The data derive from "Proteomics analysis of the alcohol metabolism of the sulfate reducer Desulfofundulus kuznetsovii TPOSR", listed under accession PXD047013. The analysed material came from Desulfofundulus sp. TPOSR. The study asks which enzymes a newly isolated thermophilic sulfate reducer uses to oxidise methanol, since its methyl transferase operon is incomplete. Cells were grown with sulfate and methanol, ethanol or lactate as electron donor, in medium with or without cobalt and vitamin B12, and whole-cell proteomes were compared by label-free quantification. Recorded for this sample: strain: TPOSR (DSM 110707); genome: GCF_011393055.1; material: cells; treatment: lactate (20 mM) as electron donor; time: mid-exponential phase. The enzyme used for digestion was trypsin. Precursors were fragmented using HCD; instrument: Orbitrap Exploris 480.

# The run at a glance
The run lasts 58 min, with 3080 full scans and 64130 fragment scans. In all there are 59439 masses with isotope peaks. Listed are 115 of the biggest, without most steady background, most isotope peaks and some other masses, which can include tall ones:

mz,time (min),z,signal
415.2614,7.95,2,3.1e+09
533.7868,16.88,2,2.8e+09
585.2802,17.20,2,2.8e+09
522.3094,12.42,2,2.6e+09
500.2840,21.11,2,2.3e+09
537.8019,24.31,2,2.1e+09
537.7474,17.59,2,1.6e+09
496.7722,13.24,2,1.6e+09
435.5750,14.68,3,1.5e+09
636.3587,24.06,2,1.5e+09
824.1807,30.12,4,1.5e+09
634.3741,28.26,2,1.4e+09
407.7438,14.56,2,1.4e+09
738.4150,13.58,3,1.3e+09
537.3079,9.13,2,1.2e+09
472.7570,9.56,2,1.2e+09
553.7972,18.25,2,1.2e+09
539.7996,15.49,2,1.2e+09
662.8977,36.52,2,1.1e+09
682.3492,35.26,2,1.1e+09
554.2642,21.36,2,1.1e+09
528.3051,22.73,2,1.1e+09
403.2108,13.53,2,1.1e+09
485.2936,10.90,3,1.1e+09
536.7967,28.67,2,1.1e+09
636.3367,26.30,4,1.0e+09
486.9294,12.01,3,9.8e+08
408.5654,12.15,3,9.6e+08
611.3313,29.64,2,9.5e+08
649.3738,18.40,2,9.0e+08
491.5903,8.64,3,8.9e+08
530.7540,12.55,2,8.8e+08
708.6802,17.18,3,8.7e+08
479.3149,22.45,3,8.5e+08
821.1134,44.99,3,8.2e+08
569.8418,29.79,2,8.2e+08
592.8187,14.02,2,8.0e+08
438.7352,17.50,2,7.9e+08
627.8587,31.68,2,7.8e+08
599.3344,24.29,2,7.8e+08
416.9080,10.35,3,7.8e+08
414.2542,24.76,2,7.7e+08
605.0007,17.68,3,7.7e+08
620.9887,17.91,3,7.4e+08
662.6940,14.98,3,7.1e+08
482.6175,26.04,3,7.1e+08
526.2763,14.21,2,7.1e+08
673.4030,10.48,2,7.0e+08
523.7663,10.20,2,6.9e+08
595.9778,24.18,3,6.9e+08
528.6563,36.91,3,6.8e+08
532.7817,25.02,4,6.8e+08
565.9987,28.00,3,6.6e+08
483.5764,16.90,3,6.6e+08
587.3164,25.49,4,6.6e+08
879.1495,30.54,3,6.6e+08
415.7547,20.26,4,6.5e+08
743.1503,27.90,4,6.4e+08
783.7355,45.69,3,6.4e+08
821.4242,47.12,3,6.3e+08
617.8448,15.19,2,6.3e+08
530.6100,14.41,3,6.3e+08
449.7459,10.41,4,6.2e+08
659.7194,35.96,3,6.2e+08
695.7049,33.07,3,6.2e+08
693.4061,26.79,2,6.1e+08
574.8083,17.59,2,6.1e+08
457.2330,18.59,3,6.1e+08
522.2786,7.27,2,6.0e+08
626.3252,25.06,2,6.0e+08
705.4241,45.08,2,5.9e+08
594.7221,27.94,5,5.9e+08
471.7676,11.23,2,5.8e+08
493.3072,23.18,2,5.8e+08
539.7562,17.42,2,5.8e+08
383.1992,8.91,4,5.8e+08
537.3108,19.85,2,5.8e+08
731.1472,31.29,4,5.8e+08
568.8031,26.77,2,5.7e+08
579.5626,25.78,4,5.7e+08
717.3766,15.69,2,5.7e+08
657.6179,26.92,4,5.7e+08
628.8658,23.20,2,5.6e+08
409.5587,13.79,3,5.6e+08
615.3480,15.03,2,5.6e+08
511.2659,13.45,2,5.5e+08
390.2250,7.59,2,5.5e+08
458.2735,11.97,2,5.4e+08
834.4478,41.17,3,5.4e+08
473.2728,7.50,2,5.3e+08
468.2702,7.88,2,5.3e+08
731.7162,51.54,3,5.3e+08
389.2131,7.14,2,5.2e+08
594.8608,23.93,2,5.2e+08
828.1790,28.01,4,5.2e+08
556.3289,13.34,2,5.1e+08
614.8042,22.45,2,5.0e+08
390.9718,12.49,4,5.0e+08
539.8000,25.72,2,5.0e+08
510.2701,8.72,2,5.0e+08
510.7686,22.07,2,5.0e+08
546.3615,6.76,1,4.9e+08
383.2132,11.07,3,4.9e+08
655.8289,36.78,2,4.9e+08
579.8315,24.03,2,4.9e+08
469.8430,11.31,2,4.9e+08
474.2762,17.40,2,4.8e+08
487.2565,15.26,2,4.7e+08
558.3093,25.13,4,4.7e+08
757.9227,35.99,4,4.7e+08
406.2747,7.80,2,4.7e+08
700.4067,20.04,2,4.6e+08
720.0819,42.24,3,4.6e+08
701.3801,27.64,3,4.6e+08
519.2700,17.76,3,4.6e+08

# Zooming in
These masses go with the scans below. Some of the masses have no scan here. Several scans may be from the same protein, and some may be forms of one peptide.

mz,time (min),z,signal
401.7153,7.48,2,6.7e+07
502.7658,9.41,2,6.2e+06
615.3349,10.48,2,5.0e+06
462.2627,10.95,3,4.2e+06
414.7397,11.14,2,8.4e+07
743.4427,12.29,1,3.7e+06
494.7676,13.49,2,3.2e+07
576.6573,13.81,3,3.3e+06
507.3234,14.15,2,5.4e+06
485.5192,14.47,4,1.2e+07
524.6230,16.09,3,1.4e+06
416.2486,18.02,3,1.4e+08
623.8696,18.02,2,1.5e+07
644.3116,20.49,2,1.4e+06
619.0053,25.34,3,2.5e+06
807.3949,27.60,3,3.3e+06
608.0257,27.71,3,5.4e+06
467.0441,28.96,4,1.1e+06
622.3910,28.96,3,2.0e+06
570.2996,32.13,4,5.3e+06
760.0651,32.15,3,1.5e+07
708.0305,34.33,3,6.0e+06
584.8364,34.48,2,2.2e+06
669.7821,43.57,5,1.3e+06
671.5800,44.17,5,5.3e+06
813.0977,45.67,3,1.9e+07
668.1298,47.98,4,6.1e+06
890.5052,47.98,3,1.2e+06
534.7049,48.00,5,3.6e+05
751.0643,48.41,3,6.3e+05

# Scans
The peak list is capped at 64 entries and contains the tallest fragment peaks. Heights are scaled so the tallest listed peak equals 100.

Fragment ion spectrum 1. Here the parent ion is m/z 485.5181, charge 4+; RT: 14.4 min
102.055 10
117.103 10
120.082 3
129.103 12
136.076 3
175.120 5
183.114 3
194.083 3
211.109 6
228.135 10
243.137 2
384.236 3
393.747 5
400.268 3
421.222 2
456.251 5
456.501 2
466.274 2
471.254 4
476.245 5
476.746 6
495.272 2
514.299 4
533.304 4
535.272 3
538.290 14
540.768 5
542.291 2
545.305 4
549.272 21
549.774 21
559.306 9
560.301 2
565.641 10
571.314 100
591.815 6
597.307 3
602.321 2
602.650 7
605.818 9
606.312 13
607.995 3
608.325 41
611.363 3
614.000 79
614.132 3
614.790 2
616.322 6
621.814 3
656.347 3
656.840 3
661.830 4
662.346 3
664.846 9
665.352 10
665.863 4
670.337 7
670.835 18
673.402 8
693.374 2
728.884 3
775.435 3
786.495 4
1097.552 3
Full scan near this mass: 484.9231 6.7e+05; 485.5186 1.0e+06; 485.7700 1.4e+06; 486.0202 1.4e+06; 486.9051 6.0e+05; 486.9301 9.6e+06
Best match: VQVRQPNGERLETTVGR [99%]
From: DNA-directed RNA polymerase subunit beta' (rpoC, A0A1M6LZ86, Desulfofundulus thermosubterraneus)
Peak identities: imm. E (102.06) | y1 (175.12) | b2-NH3 (211.11) | b2 (228.14) | internal LE (243.14) | internal QVR (384.24) | y8^2+ (466.27) | y5 (533.30) | y14^3+ (538.29) | y10^2+ (559.31) | y15^3+ (571.31) | b5 (611.36) | y16^3+ (614.00) | y11^2+ (616.32) | y12-NH3^2+ (656.35) | y6 (662.35) | y12^2+ (664.85) | y12^2+ 13C (665.35) | y13^2+ (728.88) | y7 (775.44)

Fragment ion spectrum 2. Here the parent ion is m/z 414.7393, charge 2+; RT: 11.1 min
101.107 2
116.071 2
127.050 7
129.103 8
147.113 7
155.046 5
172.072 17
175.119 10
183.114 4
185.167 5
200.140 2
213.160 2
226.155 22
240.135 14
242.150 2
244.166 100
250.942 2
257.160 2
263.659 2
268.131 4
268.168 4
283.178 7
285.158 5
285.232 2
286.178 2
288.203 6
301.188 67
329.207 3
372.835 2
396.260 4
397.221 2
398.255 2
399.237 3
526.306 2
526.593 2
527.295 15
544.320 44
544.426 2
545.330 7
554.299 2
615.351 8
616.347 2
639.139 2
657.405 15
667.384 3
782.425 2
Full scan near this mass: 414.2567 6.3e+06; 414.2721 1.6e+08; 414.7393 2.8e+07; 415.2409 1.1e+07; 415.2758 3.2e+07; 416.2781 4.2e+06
Best match: GNIQQIR [85%]
From: DNA-directed RNA polymerase subunit beta' (rpoC, A0A1M6LZ86, Desulfofundulus thermosubterraneus)
Peak identities: b2-NH3 (155.05) | b2 (172.07) | y1 (175.12) | a3 (257.16) | b3-NH3 (268.13) | b3 (285.16) | y2 (288.20) | y5^2+ (329.21) | y3-NH3 (399.24) | y4-NH3 (527.30) | y4 (544.32) | y5 (657.41)

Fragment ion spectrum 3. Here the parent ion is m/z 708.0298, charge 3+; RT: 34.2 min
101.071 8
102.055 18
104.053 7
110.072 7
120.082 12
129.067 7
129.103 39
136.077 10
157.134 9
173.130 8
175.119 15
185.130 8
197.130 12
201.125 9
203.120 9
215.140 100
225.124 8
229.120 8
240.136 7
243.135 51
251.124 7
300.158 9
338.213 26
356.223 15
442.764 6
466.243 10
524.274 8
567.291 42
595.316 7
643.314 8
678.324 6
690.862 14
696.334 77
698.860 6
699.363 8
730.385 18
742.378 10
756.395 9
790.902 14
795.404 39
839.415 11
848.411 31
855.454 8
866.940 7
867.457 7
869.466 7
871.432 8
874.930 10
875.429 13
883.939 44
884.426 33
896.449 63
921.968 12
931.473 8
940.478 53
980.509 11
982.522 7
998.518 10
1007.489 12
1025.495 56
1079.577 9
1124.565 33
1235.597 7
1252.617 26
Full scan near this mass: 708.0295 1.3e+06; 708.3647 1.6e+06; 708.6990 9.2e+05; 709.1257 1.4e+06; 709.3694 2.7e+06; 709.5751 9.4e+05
Best match: EILADAEKQVETVETQYR [99%]
From: DNA-directed RNA polymerase subunit beta' (rpoC, A0A1M6LZ86, Desulfofundulus thermosubterraneus)
Peak identities: imm. Q (101.07) | a1 (102.06) | imm. Y (136.08) | internal LA-CO (157.13) | internal TV-CO (173.13) | y1 (175.12) | internal LA (185.13) | internal TV (201.13) | a2 (215.14) | b2-H2O (225.12) | internal VE (229.12) | b2 (243.14) | internal LAD (300.16) | b3-H2O (338.21) | b3 (356.22) | y3 (466.24) | b5-H2O (524.27) | y4 (567.29) | b6-H2O (595.32) | y5-H2O (678.32) | y11^2+ (690.86) | y5 (696.33) | y13^2+ (790.90) | y6 (795.40) | y14-H2O^2+ (839.42) | y14^2+ (848.41) | y15-H2O^2+ (874.93) | y15-NH3^2+ (875.43) | y15^2+ (883.94) | y7 (896.45) | y16-H2O^2+ (931.47) | y16^2+ (940.48) | b9-H2O (980.51) | b9 (998.52) | y8-H2O (1007.49) | y8 (1025.50) | b10-H2O (1079.58) | y9 (1124.57) | y10-NH3 (1235.60) | y10 (1252.62)

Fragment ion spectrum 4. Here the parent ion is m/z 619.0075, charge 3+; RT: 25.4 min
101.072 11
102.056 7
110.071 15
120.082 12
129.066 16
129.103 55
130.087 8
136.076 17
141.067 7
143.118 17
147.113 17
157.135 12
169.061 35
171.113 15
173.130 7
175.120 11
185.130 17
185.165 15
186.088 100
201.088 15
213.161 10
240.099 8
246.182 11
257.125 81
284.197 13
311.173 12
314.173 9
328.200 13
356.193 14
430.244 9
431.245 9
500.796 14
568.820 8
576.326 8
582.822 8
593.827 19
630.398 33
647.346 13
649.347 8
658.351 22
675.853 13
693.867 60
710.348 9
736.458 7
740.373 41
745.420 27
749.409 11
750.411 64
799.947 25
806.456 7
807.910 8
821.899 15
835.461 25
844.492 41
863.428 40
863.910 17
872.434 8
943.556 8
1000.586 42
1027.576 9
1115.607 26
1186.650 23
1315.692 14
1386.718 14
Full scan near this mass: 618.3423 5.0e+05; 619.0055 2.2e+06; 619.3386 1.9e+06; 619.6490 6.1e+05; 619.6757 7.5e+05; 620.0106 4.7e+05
Best match: GQAVIAEADGVVDVREVK [99%]
From: DNA-directed RNA polymerase subunit beta' (rpoC, A0A1M6LZ86, Desulfofundulus thermosubterraneus)
Peak identities: imm. Q (101.07) | imm. E (102.06) | y1-H2O (129.10) | y1-NH3 (130.09) | internal AV-CO (143.12) | y1 (147.11) | internal IA-CO (157.14) | b2-NH3 (169.06) | internal AV (171.11) | internal IA (185.13) | internal VI-CO (185.17) | b2 (186.09) | internal AE (201.09) | internal VI (213.16) | b3-NH3 (240.10) | y2 (246.18) | b3 (257.13) | internal AVI (284.20) | internal IAE (314.17) | a4 (328.20) | b4 (356.19) | y9^2+ (500.80) | y11^2+ (593.83) | y5 (630.40) | y12-H2O^2+ (649.35) | y12^2+ (658.35) | y13^2+ (693.87) | y6 (745.42) | y14^2+ (750.41) | y15^2+ (799.95) | y16^2+ (835.46) | y7 (844.49) | y8 (943.56) | y9 (1000.59) | y10 (1115.61) | y11 (1186.65) | y12 (1315.69) | y13 (1386.72)

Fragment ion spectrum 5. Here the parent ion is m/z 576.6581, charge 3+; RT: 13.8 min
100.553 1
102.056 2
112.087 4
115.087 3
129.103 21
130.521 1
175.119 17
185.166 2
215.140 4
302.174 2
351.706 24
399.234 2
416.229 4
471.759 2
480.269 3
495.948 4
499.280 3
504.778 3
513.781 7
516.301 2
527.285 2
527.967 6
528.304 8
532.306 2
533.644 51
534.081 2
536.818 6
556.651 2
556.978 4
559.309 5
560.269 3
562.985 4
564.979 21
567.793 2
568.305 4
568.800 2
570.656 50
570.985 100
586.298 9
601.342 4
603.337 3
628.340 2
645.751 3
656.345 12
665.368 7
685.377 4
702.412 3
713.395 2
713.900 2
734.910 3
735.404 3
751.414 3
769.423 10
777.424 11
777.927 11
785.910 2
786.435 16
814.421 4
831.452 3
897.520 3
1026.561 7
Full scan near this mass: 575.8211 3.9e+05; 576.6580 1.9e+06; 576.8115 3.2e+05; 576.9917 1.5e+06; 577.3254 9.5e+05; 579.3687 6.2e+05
Best match: ELRQELKEVSGQRR [99%]
From: DNA-directed RNA polymerase subunit beta' (rpoC, A0A1M6LZ86, Desulfofundulus thermosubterraneus)
Peak identities: a1 (102.06) | imm. R-NH3 (112.09) | y1 (175.12) | a2 (215.14) | y5^2+ (302.17) | y6^2+ (351.71) | b3 (399.23) | y7^2+ (416.23) | y8-NH3^2+ (471.76) | y8^2+ (480.27) | y12^3+ (495.95) | y4-NH3 (499.28) | b8-H2O^2+ (504.78) | b8^2+ (513.78) | y4 (516.30) | b4 (527.29) | y9-NH3^2+ (528.30) | y13^3+ (533.64) | y9^2+ (536.82) | parent-H2O^3+ (570.66) | parent-NH3^3+ (570.99) | y5-NH3 (586.30) | y10^2+ (601.34) | y5 (603.34) | a5 (628.34) | b5 (656.35) | y11^2+ (665.37) | y6-NH3 (685.38) | y6 (702.41) | y12-NH3^2+ (734.91) | b6-H2O (751.41) | b6 (769.42) | b13^2+ (777.42) | b13^2+ 13C (777.93) | y7-NH3 (814.42) | y7 (831.45) | b7 (897.52) | b8 (1026.56)

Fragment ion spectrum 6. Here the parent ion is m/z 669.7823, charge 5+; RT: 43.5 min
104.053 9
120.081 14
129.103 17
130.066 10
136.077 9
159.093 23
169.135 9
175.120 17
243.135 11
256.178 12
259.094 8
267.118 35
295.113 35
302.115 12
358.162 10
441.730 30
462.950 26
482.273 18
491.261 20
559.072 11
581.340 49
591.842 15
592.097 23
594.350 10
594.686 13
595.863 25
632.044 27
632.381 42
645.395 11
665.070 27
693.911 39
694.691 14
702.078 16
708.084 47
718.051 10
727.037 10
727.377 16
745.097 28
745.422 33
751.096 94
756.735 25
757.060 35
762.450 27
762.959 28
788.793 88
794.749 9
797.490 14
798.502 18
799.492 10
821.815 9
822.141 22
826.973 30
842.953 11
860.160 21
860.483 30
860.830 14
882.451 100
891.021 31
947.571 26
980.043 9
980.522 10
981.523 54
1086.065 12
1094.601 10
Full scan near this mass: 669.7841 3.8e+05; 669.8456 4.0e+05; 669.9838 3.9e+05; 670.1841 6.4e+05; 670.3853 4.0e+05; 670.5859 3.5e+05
Best match: VRPEVWDVLEEVIKEHPVLLNRAPTLHR [99%]
From: DNA-directed RNA polymerase subunit beta' (rpoC, A0A1M6LZ86, Desulfofundulus thermosubterraneus)
Peak identities: imm. W (159.09) | y1 (175.12) | internal LE (243.14) | b2 (256.18) | internal EE (259.09) | internal WD (302.12) | internal EEV (358.16) | b7^2+ (441.73) | y12^3+ (462.95) | b4 (482.27) | b8^2+ (491.26) | b5 (581.34) | y15^3+ (594.35) | y15^3+ 13C (594.69) | y10^2+ (595.86) | y16^3+ (632.04) | y16^3+ 13C (632.38) | y11^2+ (645.40) | y17^3+ (665.07) | y18^3+ (708.08) | y19^3+ (751.10) | y13^2+ (762.45) | y13^2+ 13C (762.96) | y20^3+ (788.79) | y21^3+ (821.82) | y14^2+ (826.97) | y22^3+ (860.16) | b7 (882.45) | y15^2+ (891.02) | y16^2+ (947.57) | b8 (981.52) | b9 (1094.60)

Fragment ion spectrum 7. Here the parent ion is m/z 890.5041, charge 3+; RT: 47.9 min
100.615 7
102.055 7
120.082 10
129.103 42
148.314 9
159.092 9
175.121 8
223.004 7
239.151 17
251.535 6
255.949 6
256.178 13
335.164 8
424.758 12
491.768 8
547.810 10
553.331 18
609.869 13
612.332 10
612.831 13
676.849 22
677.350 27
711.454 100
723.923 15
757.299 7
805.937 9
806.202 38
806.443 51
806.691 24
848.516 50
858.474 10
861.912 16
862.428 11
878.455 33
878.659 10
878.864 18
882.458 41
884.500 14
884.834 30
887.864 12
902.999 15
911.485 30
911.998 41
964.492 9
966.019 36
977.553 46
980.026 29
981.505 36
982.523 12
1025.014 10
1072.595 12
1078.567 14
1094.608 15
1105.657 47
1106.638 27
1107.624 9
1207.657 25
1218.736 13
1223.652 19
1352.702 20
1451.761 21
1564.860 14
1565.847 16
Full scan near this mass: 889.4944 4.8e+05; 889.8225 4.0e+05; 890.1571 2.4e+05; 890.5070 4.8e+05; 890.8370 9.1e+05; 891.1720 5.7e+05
Compared with scan 6, the neutral mass is about 675.38 Da lighter. Shared peaks include scan 6's b2, b7, b8, b9 and y1. Shifted by that mass, divided by the ion's charge: scan 6's y13^2+ to 424.76 (y7^2+ here), y15^2+ to 553.33 (y9^2+ here), y16^2+ to 609.87 (y10^2+ here).
Best match: VRPEVWDVLEEVIKEHPVLLNR [99%]
From: DNA-directed RNA polymerase subunit beta' (rpoC, A0A1M6LZ86, Desulfofundulus thermosubterraneus)
Peak identities: imm. E (102.06) | b2-NH3^2+ (120.08) | imm. W (159.09) | y1 (175.12) | b2-NH3 (239.15) | b2 (256.18) | y7^2+ (424.76) | b9^2+ (547.81) | y9^2+ (553.33) | y10^2+ (609.87) | b10^2+ (612.33) | b10^2+ 13C (612.83) | b11^2+ (676.85) | b11^2+ 13C (677.35) | y6 (711.45) | y12^2+ (723.92) | y7 (848.52) | b7 (882.46) | parent-H2O^3+ (884.50) | parent-NH3^3+ (884.83) | b15-NH3^2+ (903.00) | b15^2+ (911.49) | b8-NH3 (964.49) | y8 (977.55) | b16^2+ (980.03) | b8 (981.51) | b9 (1094.61) | y9 (1105.66) | y20^2+ (1207.66) | y10 (1218.74) | b10 (1223.65) | b11 (1352.70) | b12 (1451.76) | b13 (1564.86)

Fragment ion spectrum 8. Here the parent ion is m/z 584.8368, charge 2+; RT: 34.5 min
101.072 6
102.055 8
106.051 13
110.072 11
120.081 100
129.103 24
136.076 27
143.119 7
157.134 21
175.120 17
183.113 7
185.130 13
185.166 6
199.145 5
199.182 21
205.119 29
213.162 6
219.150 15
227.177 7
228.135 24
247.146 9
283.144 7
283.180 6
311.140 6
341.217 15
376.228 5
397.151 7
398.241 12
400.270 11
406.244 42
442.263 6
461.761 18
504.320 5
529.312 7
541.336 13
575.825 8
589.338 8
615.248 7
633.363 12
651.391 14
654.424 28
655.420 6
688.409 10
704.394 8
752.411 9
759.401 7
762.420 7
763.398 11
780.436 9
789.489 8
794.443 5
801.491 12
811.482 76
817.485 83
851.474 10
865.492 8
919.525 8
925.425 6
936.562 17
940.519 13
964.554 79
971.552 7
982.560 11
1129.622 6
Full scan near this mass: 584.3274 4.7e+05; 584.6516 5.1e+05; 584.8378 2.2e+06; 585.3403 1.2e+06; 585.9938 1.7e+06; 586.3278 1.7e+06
Best match: ALEKVLYFVS [99%]
From: DNA-directed RNA polymerase subunit beta' (rpoC, A0A1M6LZ86, Desulfofundulus thermosubterraneus)
Peak identities: imm. E (102.06) | y1 (106.05) | imm. F (120.08) | imm. Y (136.08) | a2 (157.13) | b2 (185.13) | internal VL-CO (185.17) | y2 (205.12) | internal VL (213.16) | internal FV-CO (219.15) | internal FV (247.15) | internal YF-CO (283.14) | internal YF (311.14) | b4 (442.26) | internal KVLY (504.32) | b5 (541.34) | parent-H2O^2+ (575.83) | b6 (654.42) | a7 (789.49) | b7 (817.49) | a8 (936.56) | b8 (964.55)

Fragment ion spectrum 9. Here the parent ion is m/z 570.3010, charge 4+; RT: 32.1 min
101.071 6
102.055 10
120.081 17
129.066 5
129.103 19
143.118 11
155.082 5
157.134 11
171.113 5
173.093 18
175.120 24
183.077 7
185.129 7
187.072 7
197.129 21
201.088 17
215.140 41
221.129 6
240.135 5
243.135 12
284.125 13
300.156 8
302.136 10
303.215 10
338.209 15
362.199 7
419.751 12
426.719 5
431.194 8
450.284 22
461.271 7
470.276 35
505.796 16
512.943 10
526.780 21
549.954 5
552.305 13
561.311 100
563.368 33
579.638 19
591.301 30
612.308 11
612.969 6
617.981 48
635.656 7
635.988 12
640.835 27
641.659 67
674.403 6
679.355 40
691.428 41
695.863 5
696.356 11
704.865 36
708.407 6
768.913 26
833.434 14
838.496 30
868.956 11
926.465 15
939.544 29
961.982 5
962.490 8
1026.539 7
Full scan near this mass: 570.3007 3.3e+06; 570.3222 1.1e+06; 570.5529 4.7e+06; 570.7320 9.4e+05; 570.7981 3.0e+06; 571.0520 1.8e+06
Compared with scan 3, this peptide measures about 156.11 Da heavier. The peaks in common include that scan's b2 and y1. Shifted by that mass, divided by the ion's charge: scan 3's y11^2+ to 768.91 (y12^2+ here), y13^2+ to 868.96 (y14^2+ here), y14^2+ to 926.47 (y15^2+ here), y15^2+ to 961.98 (y16^2+ here).
Best match: EILADAEKQVETVETQYRR [99%]
From: DNA-directed RNA polymerase subunit beta' (rpoC, A0A1M6LZ86, Desulfofundulus thermosubterraneus)
Peak identities: imm. Q (101.07) | a1 (102.06) | internal LA-CO (157.13) | internal AE-CO (173.09) | y1 (175.12) | internal AE-H2O (183.08) | internal LA (185.13) | internal AD (187.07) | internal AE (201.09) | a2 (215.14) | b2 (243.14) | internal LAD (300.16) | b3-H2O (338.21) | y5^2+ (362.20) | y6^2+ (426.72) | y12^3+ (512.94) | y8^2+ (526.78) | y14^3+ (579.64) | y9^2+ (591.30) | y15^3+ (617.98) | y10^2+ (640.84) | y16^3+ (641.66) | y17^3+ (679.36) | y11-H2O^2+ (695.86) | y11-NH3^2+ (696.36) | y11^2+ (704.87) | y12^2+ (768.91) | y13^2+ (833.43) | y14^2+ (868.96) | y15^2+ (926.47) | y16^2+ (961.98) | y16^2+ 13C (962.49)

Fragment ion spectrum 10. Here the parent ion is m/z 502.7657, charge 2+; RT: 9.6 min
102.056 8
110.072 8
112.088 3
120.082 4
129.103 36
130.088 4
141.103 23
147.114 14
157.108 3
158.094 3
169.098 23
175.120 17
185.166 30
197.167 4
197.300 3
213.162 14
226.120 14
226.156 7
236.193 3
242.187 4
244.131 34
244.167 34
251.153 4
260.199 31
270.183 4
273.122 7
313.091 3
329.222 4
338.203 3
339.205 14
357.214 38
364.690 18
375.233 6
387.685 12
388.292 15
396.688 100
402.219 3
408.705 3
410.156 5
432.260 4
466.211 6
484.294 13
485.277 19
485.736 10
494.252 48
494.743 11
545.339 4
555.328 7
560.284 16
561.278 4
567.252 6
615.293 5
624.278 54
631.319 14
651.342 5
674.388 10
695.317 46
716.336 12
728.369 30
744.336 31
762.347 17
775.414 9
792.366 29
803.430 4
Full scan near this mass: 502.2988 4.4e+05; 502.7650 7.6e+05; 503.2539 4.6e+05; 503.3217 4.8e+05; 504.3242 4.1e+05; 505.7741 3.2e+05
Best match: LVPAGTGM[Oxidation]SR [99%]
From: DNA-directed RNA polymerase subunit beta' (rpoC, A0A1M6LZ86, Desulfofundulus thermosubterraneus)
Peak identities: imm. R-NH3 (112.09) | y1-H2O (157.11) | y1-NH3 (158.09) | y1 (175.12) | a2 (185.17) | b2 (213.16) | internal PAG (226.12) | y8-CH4SO^2+ (364.69) | y8-H2O^2+ (387.69) | y8^2+ (396.69) | y4 (466.21) | parent-NH3^2+ (494.25) | y6-CH4SO (560.28) | y5 (567.25) | y6 (624.28) | y7-CH4SO (631.32) | y7 (695.32) | y8-CH4SO (728.37) | y8 (792.37)

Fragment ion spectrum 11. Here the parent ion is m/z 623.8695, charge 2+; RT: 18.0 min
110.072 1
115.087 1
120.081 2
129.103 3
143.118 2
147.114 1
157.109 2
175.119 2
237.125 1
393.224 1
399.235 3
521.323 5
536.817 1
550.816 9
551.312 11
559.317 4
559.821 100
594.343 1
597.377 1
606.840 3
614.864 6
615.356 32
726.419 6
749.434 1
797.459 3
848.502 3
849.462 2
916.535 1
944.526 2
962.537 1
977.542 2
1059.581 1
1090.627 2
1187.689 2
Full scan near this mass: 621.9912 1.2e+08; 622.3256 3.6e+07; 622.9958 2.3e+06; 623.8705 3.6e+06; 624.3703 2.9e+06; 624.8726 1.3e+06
Best match: RLEVVEAFRK [99%]
From: DNA-directed RNA polymerase subunit beta' (rpoC, A0A1M6LZ86, Desulfofundulus thermosubterraneus)
Peak identities: imm. F (120.08) | y1-H2O (129.10) | y1 (147.11) | b3 (399.24) | y4 (521.32) | y9-H2O^2+ (536.82) | b9^2+ (550.82) | b5 (597.38) | parent-H2O^2+ (614.86) | parent-NH3^2+ (615.36) | b6 (726.42) | y6 (749.43) | b7 (797.46) | y7 (848.50) | a8 (916.54) | b8 (944.53) | y8 (977.54) | y9 (1090.63)

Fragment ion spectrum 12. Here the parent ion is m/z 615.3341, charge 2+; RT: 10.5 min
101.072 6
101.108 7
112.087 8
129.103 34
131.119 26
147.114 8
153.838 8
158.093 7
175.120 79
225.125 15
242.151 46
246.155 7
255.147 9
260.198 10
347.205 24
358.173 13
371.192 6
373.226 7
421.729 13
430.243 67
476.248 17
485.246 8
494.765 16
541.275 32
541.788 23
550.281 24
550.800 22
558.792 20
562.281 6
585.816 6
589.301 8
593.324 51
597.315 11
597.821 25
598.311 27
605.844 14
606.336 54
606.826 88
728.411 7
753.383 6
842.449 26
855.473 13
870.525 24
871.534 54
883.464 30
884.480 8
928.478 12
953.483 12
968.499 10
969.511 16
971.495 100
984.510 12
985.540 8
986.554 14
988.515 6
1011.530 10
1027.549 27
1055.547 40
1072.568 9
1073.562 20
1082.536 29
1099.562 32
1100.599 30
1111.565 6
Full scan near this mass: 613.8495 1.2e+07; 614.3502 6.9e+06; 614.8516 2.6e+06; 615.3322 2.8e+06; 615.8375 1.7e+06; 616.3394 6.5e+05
Best match: IQENLRETAR [99%]
From: 4Fe-4S dicluster domain-containing protein (SAMN02745219_00917, A0A1M6DHE3, Desulfofundulus thermosubterraneus)
Peak identities: imm. Q (101.07) | imm. R-NH3 (112.09) | y1-NH3 (158.09) | y1 (175.12) | b2-NH3 (225.13) | b2 (242.15) | y2 (246.16) | y3 (347.21) | b3 (371.19) | y6^2+ (373.23) | y7-NH3^2+ (421.73) | y7^2+ (430.24) | y4 (476.25) | y8^2+ (494.77) | y9-NH3^2+ (550.28) | y9^2+ (558.79) | b5 (598.31) | parent-H2O^2+ (606.34) | parent-NH3^2+ (606.83) | y6-NH3 (728.41) | y7-NH3 (842.45) | a7 (855.47) | b7 (883.46) | y8-NH3 (971.50) | b8 (984.51) | y8 (988.52) | a9 (1027.55) | b9 (1055.55) | y9-NH3 (1099.56)

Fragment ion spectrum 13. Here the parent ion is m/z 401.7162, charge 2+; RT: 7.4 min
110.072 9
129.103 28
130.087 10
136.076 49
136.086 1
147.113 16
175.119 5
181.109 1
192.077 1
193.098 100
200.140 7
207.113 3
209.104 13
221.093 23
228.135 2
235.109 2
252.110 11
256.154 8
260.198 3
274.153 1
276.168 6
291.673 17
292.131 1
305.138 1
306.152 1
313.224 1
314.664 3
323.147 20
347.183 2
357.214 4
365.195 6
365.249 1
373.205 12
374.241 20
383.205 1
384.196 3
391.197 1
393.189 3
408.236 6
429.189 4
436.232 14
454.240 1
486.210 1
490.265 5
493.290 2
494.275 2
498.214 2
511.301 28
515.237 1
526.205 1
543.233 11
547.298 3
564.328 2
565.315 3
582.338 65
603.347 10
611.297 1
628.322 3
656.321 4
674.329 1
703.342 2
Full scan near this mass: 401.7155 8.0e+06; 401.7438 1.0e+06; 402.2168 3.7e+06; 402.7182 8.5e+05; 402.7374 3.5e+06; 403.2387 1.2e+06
Best match: GYAHNIK [99%]
From: DNA-directed RNA polymerase subunit beta' (rpoC, A0A1M6LZ86, Desulfofundulus thermosubterraneus)
Peak identities: imm. H (110.07) | y1-H2O (129.10) | y1-NH3 (130.09) | imm. Y (136.08) | y1 (147.11) | internal AH-CO (181.11) | a2 (193.10) | internal NI-CO (200.14) | internal YA-CO (207.11) | internal AH (209.10) | b2 (221.09) | internal NI (228.14) | internal YA (235.11) | internal HN (252.11) | y4^2+ (256.15) | y2 (260.20) | y5^2+ (291.67) | b3 (292.13) | internal AHN (323.15) | y3-NH3 (357.21) | internal HNI (365.20) | y6^2+ (373.21) | y3 (374.24) | b4 (429.19) | internal AHNI (436.23) | internal YAHN (486.21) | y4-H2O (493.29) | y4-NH3 (494.28) | y4 (511.30) | a5 (515.24) | b5-NH3 (526.21) | b5 (543.23) | y5-NH3 (565.32) | y5 (582.34) | a6 (628.32) | b6 (656.32)

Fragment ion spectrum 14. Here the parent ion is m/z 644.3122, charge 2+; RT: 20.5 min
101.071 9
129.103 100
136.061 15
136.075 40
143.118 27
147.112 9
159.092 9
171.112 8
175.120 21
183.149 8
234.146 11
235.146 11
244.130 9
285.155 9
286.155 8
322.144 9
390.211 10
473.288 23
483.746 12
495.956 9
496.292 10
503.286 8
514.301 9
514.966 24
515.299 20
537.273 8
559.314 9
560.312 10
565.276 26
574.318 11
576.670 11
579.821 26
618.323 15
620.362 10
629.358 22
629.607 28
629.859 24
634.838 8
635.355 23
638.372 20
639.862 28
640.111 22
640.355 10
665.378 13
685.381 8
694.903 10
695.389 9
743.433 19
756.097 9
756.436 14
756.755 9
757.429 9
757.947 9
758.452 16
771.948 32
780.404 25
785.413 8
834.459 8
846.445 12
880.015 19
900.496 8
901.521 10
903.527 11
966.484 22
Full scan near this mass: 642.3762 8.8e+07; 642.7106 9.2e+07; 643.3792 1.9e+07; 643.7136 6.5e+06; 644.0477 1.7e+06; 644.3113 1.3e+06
Best match: SAYWDKQFSR [99%]
From: 4Fe-4S dicluster domain-containing protein (SAMN02745219_00917, A0A1M6DHE3, Desulfofundulus thermosubterraneus)
Peak identities: imm. Q (101.07) | imm. Y (136.08) | imm. W (159.09) | y1 (175.12) | b3 (322.14) | y7^2+ (483.75) | y4 (537.27) | y8^2+ (565.28) | y5 (665.38) | y6 (780.40) | y7 (966.48)

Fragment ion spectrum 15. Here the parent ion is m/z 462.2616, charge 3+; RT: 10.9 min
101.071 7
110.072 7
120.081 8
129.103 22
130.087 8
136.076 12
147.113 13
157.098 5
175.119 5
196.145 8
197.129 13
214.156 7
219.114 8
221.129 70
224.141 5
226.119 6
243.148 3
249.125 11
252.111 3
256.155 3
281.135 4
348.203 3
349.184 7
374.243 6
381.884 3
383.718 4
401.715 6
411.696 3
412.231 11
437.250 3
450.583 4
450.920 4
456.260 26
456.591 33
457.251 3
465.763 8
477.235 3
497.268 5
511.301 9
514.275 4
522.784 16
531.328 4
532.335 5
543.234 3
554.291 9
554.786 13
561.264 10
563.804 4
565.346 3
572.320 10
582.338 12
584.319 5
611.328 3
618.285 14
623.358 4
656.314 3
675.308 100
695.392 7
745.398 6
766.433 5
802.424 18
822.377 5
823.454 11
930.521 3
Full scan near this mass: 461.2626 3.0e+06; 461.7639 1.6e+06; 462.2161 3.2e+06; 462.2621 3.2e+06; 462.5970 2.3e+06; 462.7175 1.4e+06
Relative to scan 13, the neutral mass is about 582.35 Da heavier. Recurring here: scan 13's y1, y3, y4, y4^2+ and y5.
Best match: QLVNKGYAHNIK [99%]
From: DNA-directed RNA polymerase subunit beta' (rpoC, A0A1M6LZ86, Desulfofundulus thermosubterraneus)
Peak identities: a1 (101.07) | imm. H (110.07) | y1-H2O (129.10) | y1-NH3 (130.09) | imm. Y (136.08) | y1 (147.11) | a2 (214.16) | b2-H2O (224.14) | internal NK (243.15) | internal HN (252.11) | y4^2+ (256.16) | y3 (374.24) | y10^3+ (381.88) | y7^2+ (401.72) | b4-H2O (437.25) | parent-H2O^3+ (456.26) | parent-NH3^3+ (456.59) | y8-NH3^2+ (457.25) | y8^2+ (465.76) | b9-H2O^2+ (497.27) | y4 (511.30) | y9-NH3^2+ (514.28) | y9^2+ (522.78) | b10-H2O^2+ (554.29) | b10-NH3^2+ (554.79) | y10-NH3^2+ (563.80) | b5-H2O (565.35) | y10^2+ (572.32) | y5 (582.34) | b11-NH3^2+ (611.33) | b6-NH3 (623.36) | y6 (745.40) | y7 (802.42) | y8 (930.52)
Likely interfering peptide: TFGGPDSSR [z=2] - y1 (175.12) | b2 (249.13) | y3 (349.18) | y5 (561.26) | y6 (618.29) | y7 (675.31) | y8 (822.38)

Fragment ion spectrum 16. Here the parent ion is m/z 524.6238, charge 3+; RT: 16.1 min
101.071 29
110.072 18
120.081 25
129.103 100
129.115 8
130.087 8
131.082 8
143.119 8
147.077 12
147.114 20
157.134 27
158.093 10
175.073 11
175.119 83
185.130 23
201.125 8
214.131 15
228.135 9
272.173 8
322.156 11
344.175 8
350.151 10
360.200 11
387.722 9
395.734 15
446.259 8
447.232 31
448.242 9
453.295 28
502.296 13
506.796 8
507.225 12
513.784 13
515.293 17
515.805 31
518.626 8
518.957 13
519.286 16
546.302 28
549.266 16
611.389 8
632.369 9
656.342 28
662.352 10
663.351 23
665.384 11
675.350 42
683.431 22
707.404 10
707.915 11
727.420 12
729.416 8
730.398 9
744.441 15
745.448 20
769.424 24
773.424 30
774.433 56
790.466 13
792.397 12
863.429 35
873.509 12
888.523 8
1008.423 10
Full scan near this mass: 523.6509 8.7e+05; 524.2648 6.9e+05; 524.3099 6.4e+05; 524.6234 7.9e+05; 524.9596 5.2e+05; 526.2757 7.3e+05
Against scan 5, this peptide measures about 156.10 Da lighter. Recurring here: that scan's b5, b6, b8^2+ and y1. Moved by the same mass: that scan's y4 to 360.20 (y3 here), y5 to 447.23 (y4 here), y6 to 546.30 (y5 here), y7 to 675.35 (y6 here).
Best match: ELRQELKEVSGQR [99%]
From: DNA-directed RNA polymerase subunit beta' (rpoC, A0A1M6LZ86, Desulfofundulus thermosubterraneus)
Peak identities: imm. Q (101.07) | imm. R (129.12) | y1-NH3 (158.09) | y1 (175.12) | y3 (360.20) | y4 (447.23) | b8^2+ (513.78) | parent-H2O^3+ (518.63) | parent-H2O^3+ 13C (518.96) | y5 (546.30) | b5 (656.34) | y6 (675.35) | b6 (769.42)

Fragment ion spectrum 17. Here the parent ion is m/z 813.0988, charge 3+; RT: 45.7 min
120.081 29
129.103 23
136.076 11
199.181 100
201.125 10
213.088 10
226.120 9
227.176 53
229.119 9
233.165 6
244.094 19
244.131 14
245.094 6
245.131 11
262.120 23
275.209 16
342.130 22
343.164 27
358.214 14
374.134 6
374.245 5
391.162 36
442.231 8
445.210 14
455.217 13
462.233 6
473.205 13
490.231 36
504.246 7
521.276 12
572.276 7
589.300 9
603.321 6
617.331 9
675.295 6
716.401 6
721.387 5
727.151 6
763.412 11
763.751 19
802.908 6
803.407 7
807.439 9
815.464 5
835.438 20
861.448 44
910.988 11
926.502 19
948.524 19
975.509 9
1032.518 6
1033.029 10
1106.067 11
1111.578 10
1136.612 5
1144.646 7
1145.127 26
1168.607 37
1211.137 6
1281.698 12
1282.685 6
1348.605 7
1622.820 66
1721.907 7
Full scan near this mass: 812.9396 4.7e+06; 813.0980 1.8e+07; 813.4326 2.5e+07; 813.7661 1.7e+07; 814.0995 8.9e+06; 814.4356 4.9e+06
Best match: IIFNEVVPDELGYLNTVMDKK [99%]
From: DNA-directed RNA polymerase subunit beta' (rpoC, A0A1M6LZ86, Desulfofundulus thermosubterraneus)
Peak identities: imm. F (120.08) | y1-H2O (129.10) | imm. Y (136.08) | a2 (199.18) | internal TV (201.13) | internal PD (213.09) | b2 (227.18) | internal EV (229.12) | internal NE (244.09) | internal DK (244.13) | internal FN (262.12) | y2 (275.21) | internal PDE (342.13) | internal NEV (343.16) | b3 (374.25) | internal FNE (391.16) | internal NEVV (442.23) | internal PDEL (455.22) | internal FNEV (490.23) | y4-NH3 (504.25) | y4 (521.28) | y5-NH3 (603.32) | b5 (617.33) | b6 (716.40) | y6 (721.39) | y14-H2O^2+ (802.91) | y14-NH3^2+ (803.41) | b7 (815.46) | y7 (835.44) | y15^2+ (861.45) | y16^2+ (910.99) | y8 (948.52) | y17^2+ (975.51) | y18^2+ (1032.52) | y19^2+ (1106.07) | y9 (1111.58) | y10 (1168.61) | y11 (1281.70) | y14 (1622.82) | y15 (1721.91)

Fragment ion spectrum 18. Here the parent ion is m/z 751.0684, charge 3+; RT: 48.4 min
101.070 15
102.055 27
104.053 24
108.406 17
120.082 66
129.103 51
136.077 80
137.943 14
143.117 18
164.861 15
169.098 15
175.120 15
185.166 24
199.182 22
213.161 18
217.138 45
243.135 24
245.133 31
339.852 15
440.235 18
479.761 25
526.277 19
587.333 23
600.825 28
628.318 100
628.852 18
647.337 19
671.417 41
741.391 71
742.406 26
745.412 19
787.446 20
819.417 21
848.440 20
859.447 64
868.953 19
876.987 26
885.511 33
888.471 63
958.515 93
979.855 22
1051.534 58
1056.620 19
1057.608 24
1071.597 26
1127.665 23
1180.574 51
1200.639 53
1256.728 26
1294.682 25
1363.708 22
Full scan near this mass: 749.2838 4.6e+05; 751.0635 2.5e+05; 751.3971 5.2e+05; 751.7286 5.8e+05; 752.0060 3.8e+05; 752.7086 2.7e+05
Best match: ANFREGLAVLEYFISTHGAR [90%]
From: DNA-directed RNA polymerase subunit beta' (rpoC, A0A1M6LZ86, Desulfofundulus thermosubterraneus)
Peak identities: imm. E (102.06) | imm. F (120.08) | imm. Y (136.08) | y1 (175.12) | internal VL-CO (185.17) | internal VL (213.16) | internal LE (243.14) | b4^2+ (245.13) | y4 (440.24) | b9^2+ (479.76) | y9^2+ (526.28) | b11^2+ (600.83) | y6 (628.32) | y11^2+ (647.34) | b8 (859.45) | y8 (888.47) | b9 (958.52) | y9 (1051.53) | b10 (1071.60) | y10 (1180.57) | b11 (1200.64) | b12 (1363.71)

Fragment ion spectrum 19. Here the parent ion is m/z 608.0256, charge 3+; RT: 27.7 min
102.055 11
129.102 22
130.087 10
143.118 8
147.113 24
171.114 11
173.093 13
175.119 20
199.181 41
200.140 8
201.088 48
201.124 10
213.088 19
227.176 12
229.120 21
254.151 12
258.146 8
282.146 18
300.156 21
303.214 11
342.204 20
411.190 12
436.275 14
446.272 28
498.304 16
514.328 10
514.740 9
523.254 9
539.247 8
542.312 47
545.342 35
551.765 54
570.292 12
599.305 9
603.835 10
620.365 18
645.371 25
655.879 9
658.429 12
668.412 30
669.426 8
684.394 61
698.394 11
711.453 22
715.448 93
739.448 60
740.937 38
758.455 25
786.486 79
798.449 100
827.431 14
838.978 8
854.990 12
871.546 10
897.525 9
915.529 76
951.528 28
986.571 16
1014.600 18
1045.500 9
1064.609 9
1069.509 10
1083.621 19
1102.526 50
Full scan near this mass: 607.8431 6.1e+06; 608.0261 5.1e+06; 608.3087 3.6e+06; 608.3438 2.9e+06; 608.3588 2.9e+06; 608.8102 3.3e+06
Best match: RLLDLGAPDIIVRNEK [95%]
From: DNA-directed RNA polymerase subunit beta' (rpoC, A0A1M6LZ86, Desulfofundulus thermosubterraneus)
Peak identities: imm. E (102.06) | y1-H2O (129.10) | y1-NH3 (130.09) | y1 (147.11) | y2-H2O (258.15) | internal LLD (342.20) | y7^2+ (436.28) | b4 (498.30) | y9^2+ (542.31) | y5 (645.37) | b6 (668.41) | a7 (711.45) | b7 (739.45) | y6 (758.46) | y7 (871.55) | b9 (951.53) | y8 (986.57) | b10 (1064.61) | y9 (1083.62)

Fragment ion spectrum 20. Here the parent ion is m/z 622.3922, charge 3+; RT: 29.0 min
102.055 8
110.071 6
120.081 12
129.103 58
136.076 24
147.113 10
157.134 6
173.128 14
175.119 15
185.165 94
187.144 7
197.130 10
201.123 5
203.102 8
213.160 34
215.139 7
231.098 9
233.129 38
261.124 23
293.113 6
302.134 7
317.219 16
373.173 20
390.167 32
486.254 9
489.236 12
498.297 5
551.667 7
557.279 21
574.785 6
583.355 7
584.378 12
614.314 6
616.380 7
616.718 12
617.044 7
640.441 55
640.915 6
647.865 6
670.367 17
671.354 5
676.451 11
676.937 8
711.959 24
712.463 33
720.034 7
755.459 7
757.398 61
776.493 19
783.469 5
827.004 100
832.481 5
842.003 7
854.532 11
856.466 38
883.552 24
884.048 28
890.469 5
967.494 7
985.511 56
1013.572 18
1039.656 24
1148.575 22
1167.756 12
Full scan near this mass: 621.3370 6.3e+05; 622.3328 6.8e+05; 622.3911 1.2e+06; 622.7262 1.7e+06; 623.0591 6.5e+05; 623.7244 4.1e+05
Best match: VLTEAAIKGKVDPLIGLK [99%]
From: DNA-directed RNA polymerase subunit beta' (rpoC, A0A1M6LZ86, Desulfofundulus thermosubterraneus)
Peak identities: imm. E (102.06) | y1-H2O (129.10) | y1 (147.11) | a2 (185.17) | b2 (213.16) | internal TEA (302.13) | y3 (317.22) | internal TEAA (373.17) | y11^2+ (584.38) | parent-H2O^3+ (616.38) | parent-NH3^3+ (616.72) | y6 (640.44) | y12^2+ (640.92) | y14^2+ (711.96) | y14^2+ 13C (712.46) | y16^2+ (827.00) | y8 (854.53) | y17^2+ (883.55) | y17^2+ 13C (884.05) | y10 (1039.66) | y11 (1167.76)

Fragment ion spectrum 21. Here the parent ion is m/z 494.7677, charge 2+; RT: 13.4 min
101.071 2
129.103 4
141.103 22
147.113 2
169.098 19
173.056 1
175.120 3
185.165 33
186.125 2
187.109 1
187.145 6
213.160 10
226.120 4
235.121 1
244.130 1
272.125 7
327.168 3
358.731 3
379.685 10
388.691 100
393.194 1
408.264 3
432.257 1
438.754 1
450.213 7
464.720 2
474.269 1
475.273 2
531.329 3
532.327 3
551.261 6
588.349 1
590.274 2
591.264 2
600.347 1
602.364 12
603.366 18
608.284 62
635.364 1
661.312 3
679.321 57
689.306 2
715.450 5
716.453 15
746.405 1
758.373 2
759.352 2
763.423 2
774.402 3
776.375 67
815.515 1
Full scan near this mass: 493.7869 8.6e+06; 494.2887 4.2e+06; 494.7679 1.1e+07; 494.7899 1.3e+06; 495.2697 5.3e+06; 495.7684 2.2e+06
Against scan 10, the neutral mass is about 16.00 Da lighter. Shared peaks include that scan's b2 and y1. Moved by the same mass: scan 10's y4 to 450.21, y5 to 551.26, y6 to 608.28, y7 to 679.32, y8 to 776.38.
Best match: LVPAGTGMSR [99%]
From: DNA-directed RNA polymerase subunit beta' (rpoC, A0A1M6LZ86, Desulfofundulus thermosubterraneus)
Peak identities: internal PA-CO (141.10) | internal PA (169.10) | y1 (175.12) | a2 (185.17) | b2 (213.16) | internal PAG (226.12) | internal PAGT (327.17) | y8-H2O^2+ (379.69) | y8^2+ (388.69) | y3 (393.19) | y4 (450.21) | y5 (551.26) | y6-H2O (590.27) | y6 (608.28) | y7-H2O (661.31) | y7 (679.32) | y8-NH3 (759.35) | y8 (776.38)

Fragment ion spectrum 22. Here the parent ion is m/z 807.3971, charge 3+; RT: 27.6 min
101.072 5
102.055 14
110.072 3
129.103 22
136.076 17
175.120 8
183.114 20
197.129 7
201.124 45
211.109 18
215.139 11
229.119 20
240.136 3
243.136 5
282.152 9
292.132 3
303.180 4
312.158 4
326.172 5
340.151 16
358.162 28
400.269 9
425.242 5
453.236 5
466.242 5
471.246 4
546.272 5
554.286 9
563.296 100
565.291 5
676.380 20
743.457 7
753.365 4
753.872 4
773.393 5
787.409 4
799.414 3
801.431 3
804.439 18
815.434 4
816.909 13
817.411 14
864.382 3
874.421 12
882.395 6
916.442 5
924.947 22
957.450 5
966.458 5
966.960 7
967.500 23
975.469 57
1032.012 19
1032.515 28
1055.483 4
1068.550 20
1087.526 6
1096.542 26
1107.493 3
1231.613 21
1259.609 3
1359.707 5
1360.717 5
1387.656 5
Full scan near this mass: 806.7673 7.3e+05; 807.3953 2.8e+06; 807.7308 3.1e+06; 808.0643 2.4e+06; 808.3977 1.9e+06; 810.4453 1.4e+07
Best match: EVEITTDSGEKYTYQIPYGAR [99%]
From: DNA-directed RNA polymerase subunit beta' (rpoC, A0A1M6LZ86, Desulfofundulus thermosubterraneus)
Peak identities: imm. Q (101.07) | a1 (102.06) | imm. Y (136.08) | y1 (175.12) | internal IT-H2O (197.13) | a2 (201.12) | b2-H2O (211.11) | internal IT (215.14) | b2 (229.12) | internal EI (243.14) | y5^2+ (282.15) | internal YQ (292.13) | y3 (303.18) | b3-H2O (340.15) | b3 (358.16) | b4-H2O (453.24) | y4 (466.24) | b4 (471.25) | y5-NH3 (546.27) | b5-H2O (554.29) | y5 (563.30) | y6 (676.38) | y13^2+ (773.39) | y7-NH3 (787.41) | y7 (804.44) | y14^2+ (816.91) | y14^2+ 13C (817.41) | b15-NH3^2+ (864.38) | y15^2+ (874.42) | y16^2+ (924.95) | y17-H2O^2+ (966.46) | y17-NH3^2+ (966.96) | y8 (967.50) | y17^2+ (975.47) | y18^2+ (1032.01) | y18^2+ 13C (1032.52) | y9 (1068.55) | y19-H2O^2+ (1087.53) | y19^2+ (1096.54) | y10 (1231.61) | y11 (1359.71) | y11 13C (1360.72)

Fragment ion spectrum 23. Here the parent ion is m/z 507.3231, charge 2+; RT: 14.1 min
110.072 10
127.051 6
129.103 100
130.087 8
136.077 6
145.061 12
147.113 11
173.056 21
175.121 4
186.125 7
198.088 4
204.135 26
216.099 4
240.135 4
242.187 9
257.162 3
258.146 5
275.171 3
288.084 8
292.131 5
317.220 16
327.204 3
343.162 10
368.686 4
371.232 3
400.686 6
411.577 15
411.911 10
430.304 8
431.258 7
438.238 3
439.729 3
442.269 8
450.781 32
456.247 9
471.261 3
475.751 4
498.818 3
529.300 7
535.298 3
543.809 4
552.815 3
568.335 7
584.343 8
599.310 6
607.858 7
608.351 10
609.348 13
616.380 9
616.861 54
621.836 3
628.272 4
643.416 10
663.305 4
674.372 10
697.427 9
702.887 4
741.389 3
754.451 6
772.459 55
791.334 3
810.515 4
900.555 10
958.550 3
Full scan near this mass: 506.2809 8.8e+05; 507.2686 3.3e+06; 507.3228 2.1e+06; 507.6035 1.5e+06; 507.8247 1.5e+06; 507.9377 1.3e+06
Best match: LKENVIIGK [99%]
From: DNA-directed RNA polymerase subunit beta' (rpoC, A0A1M6LZ86, Desulfofundulus thermosubterraneus)
Peak identities: y1-H2O (129.10) | y1-NH3 (130.09) | y1 (147.11) | y2-H2O (186.13) | y2 (204.14) | b2 (242.19) | y3 (317.22) | internal NVI (327.20) | internal ENV (343.16) | b3 (371.23) | y4 (430.30) | y8-NH3^2+ (442.27) | y8^2+ (450.78) | internal ENVI (456.25) | internal KENV (471.26) | b5 (584.34) | y6 (643.42) | b6 (697.43) | y7-H2O (754.45) | y7 (772.46) | b7 (810.52) | y8 (900.56)

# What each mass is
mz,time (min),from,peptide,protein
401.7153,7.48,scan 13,GYAHNIK,rpoC
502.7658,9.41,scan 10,LVPAGTGM[Oxidation]SR,rpoC
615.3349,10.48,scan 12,IQENLRETAR,4Fe-4S dicluster domain-containing protein (A0A1M6DHE3)
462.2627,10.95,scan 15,QLVNKGYAHNIK,rpoC
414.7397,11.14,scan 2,GNIQQIR,rpoC
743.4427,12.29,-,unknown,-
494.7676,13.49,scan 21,LVPAGTGMSR,rpoC
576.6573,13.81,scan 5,ELRQELKEVSGQRR,rpoC
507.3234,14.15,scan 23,LKENVIIGK,rpoC
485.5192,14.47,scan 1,VQVRQPNGERLETTVGR,rpoC
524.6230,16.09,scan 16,ELRQELKEVSGQR,rpoC
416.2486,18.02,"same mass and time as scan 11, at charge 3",RLEVVEAFRK,rpoC
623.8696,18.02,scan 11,RLEVVEAFRK,rpoC
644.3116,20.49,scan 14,SAYWDKQFSR,4Fe-4S dicluster domain-containing protein (A0A1M6DHE3)
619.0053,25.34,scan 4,GQAVIAEADGVVDVREVK,rpoC
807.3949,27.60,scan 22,EVEITTDSGEKYTYQIPYGAR,rpoC
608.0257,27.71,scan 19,RLLDLGAPDIIVRNEK,rpoC
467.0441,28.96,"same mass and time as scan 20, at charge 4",VLTEAAIKGKVDPLIGLK,rpoC
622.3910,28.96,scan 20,VLTEAAIKGKVDPLIGLK,rpoC
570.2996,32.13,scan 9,EILADAEKQVETVETQYRR,rpoC
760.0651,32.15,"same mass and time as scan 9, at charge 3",EILADAEKQVETVETQYRR,rpoC
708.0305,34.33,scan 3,EILADAEKQVETVETQYR,rpoC
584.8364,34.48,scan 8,ALEKVLYFVS,rpoC
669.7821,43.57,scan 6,VRPEVWDVLEEVIKEHPVLLNRAPTLHR,rpoC
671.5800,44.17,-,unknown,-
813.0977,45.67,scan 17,IIFNEVVPDELGYLNTVMDKK,rpoC
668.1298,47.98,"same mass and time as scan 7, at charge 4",VRPEVWDVLEEVIKEHPVLLNR,rpoC
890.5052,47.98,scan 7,VRPEVWDVLEEVIKEHPVLLNR,rpoC
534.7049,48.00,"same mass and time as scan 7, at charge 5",VRPEVWDVLEEVIKEHPVLLNR,rpoC
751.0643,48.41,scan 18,ANFREGLAVLEYFISTHGAR,rpoC

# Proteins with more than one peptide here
- Scans 1, 2, 3, 4, 5, 6, 7, 8, 9, 10, 11, 13, 15, 16, 17, 18, 19, 20, 21, 22 and 23: 20 peptides of DNA-directed RNA polymerase subunit beta' (rpoC, A0A1M6LZ86, Desulfofundulus thermosubterraneus). These scans cover residues 124-133, 190-203, 209-218, 270-285, 373-384, 393-420, 537-574, 627-645, 692-698, 721-740, 923-940, 944-964 and 1100-1134 of its 1169 residues.
- Scans 12 and 14: 2 peptides of 4Fe-4S dicluster domain-containing protein (SAMN02745219_00917, A0A1M6DHE3, Desulfofundulus thermosubterraneus). These scans cover residues 7-16 and 203-212 of its 323 residues.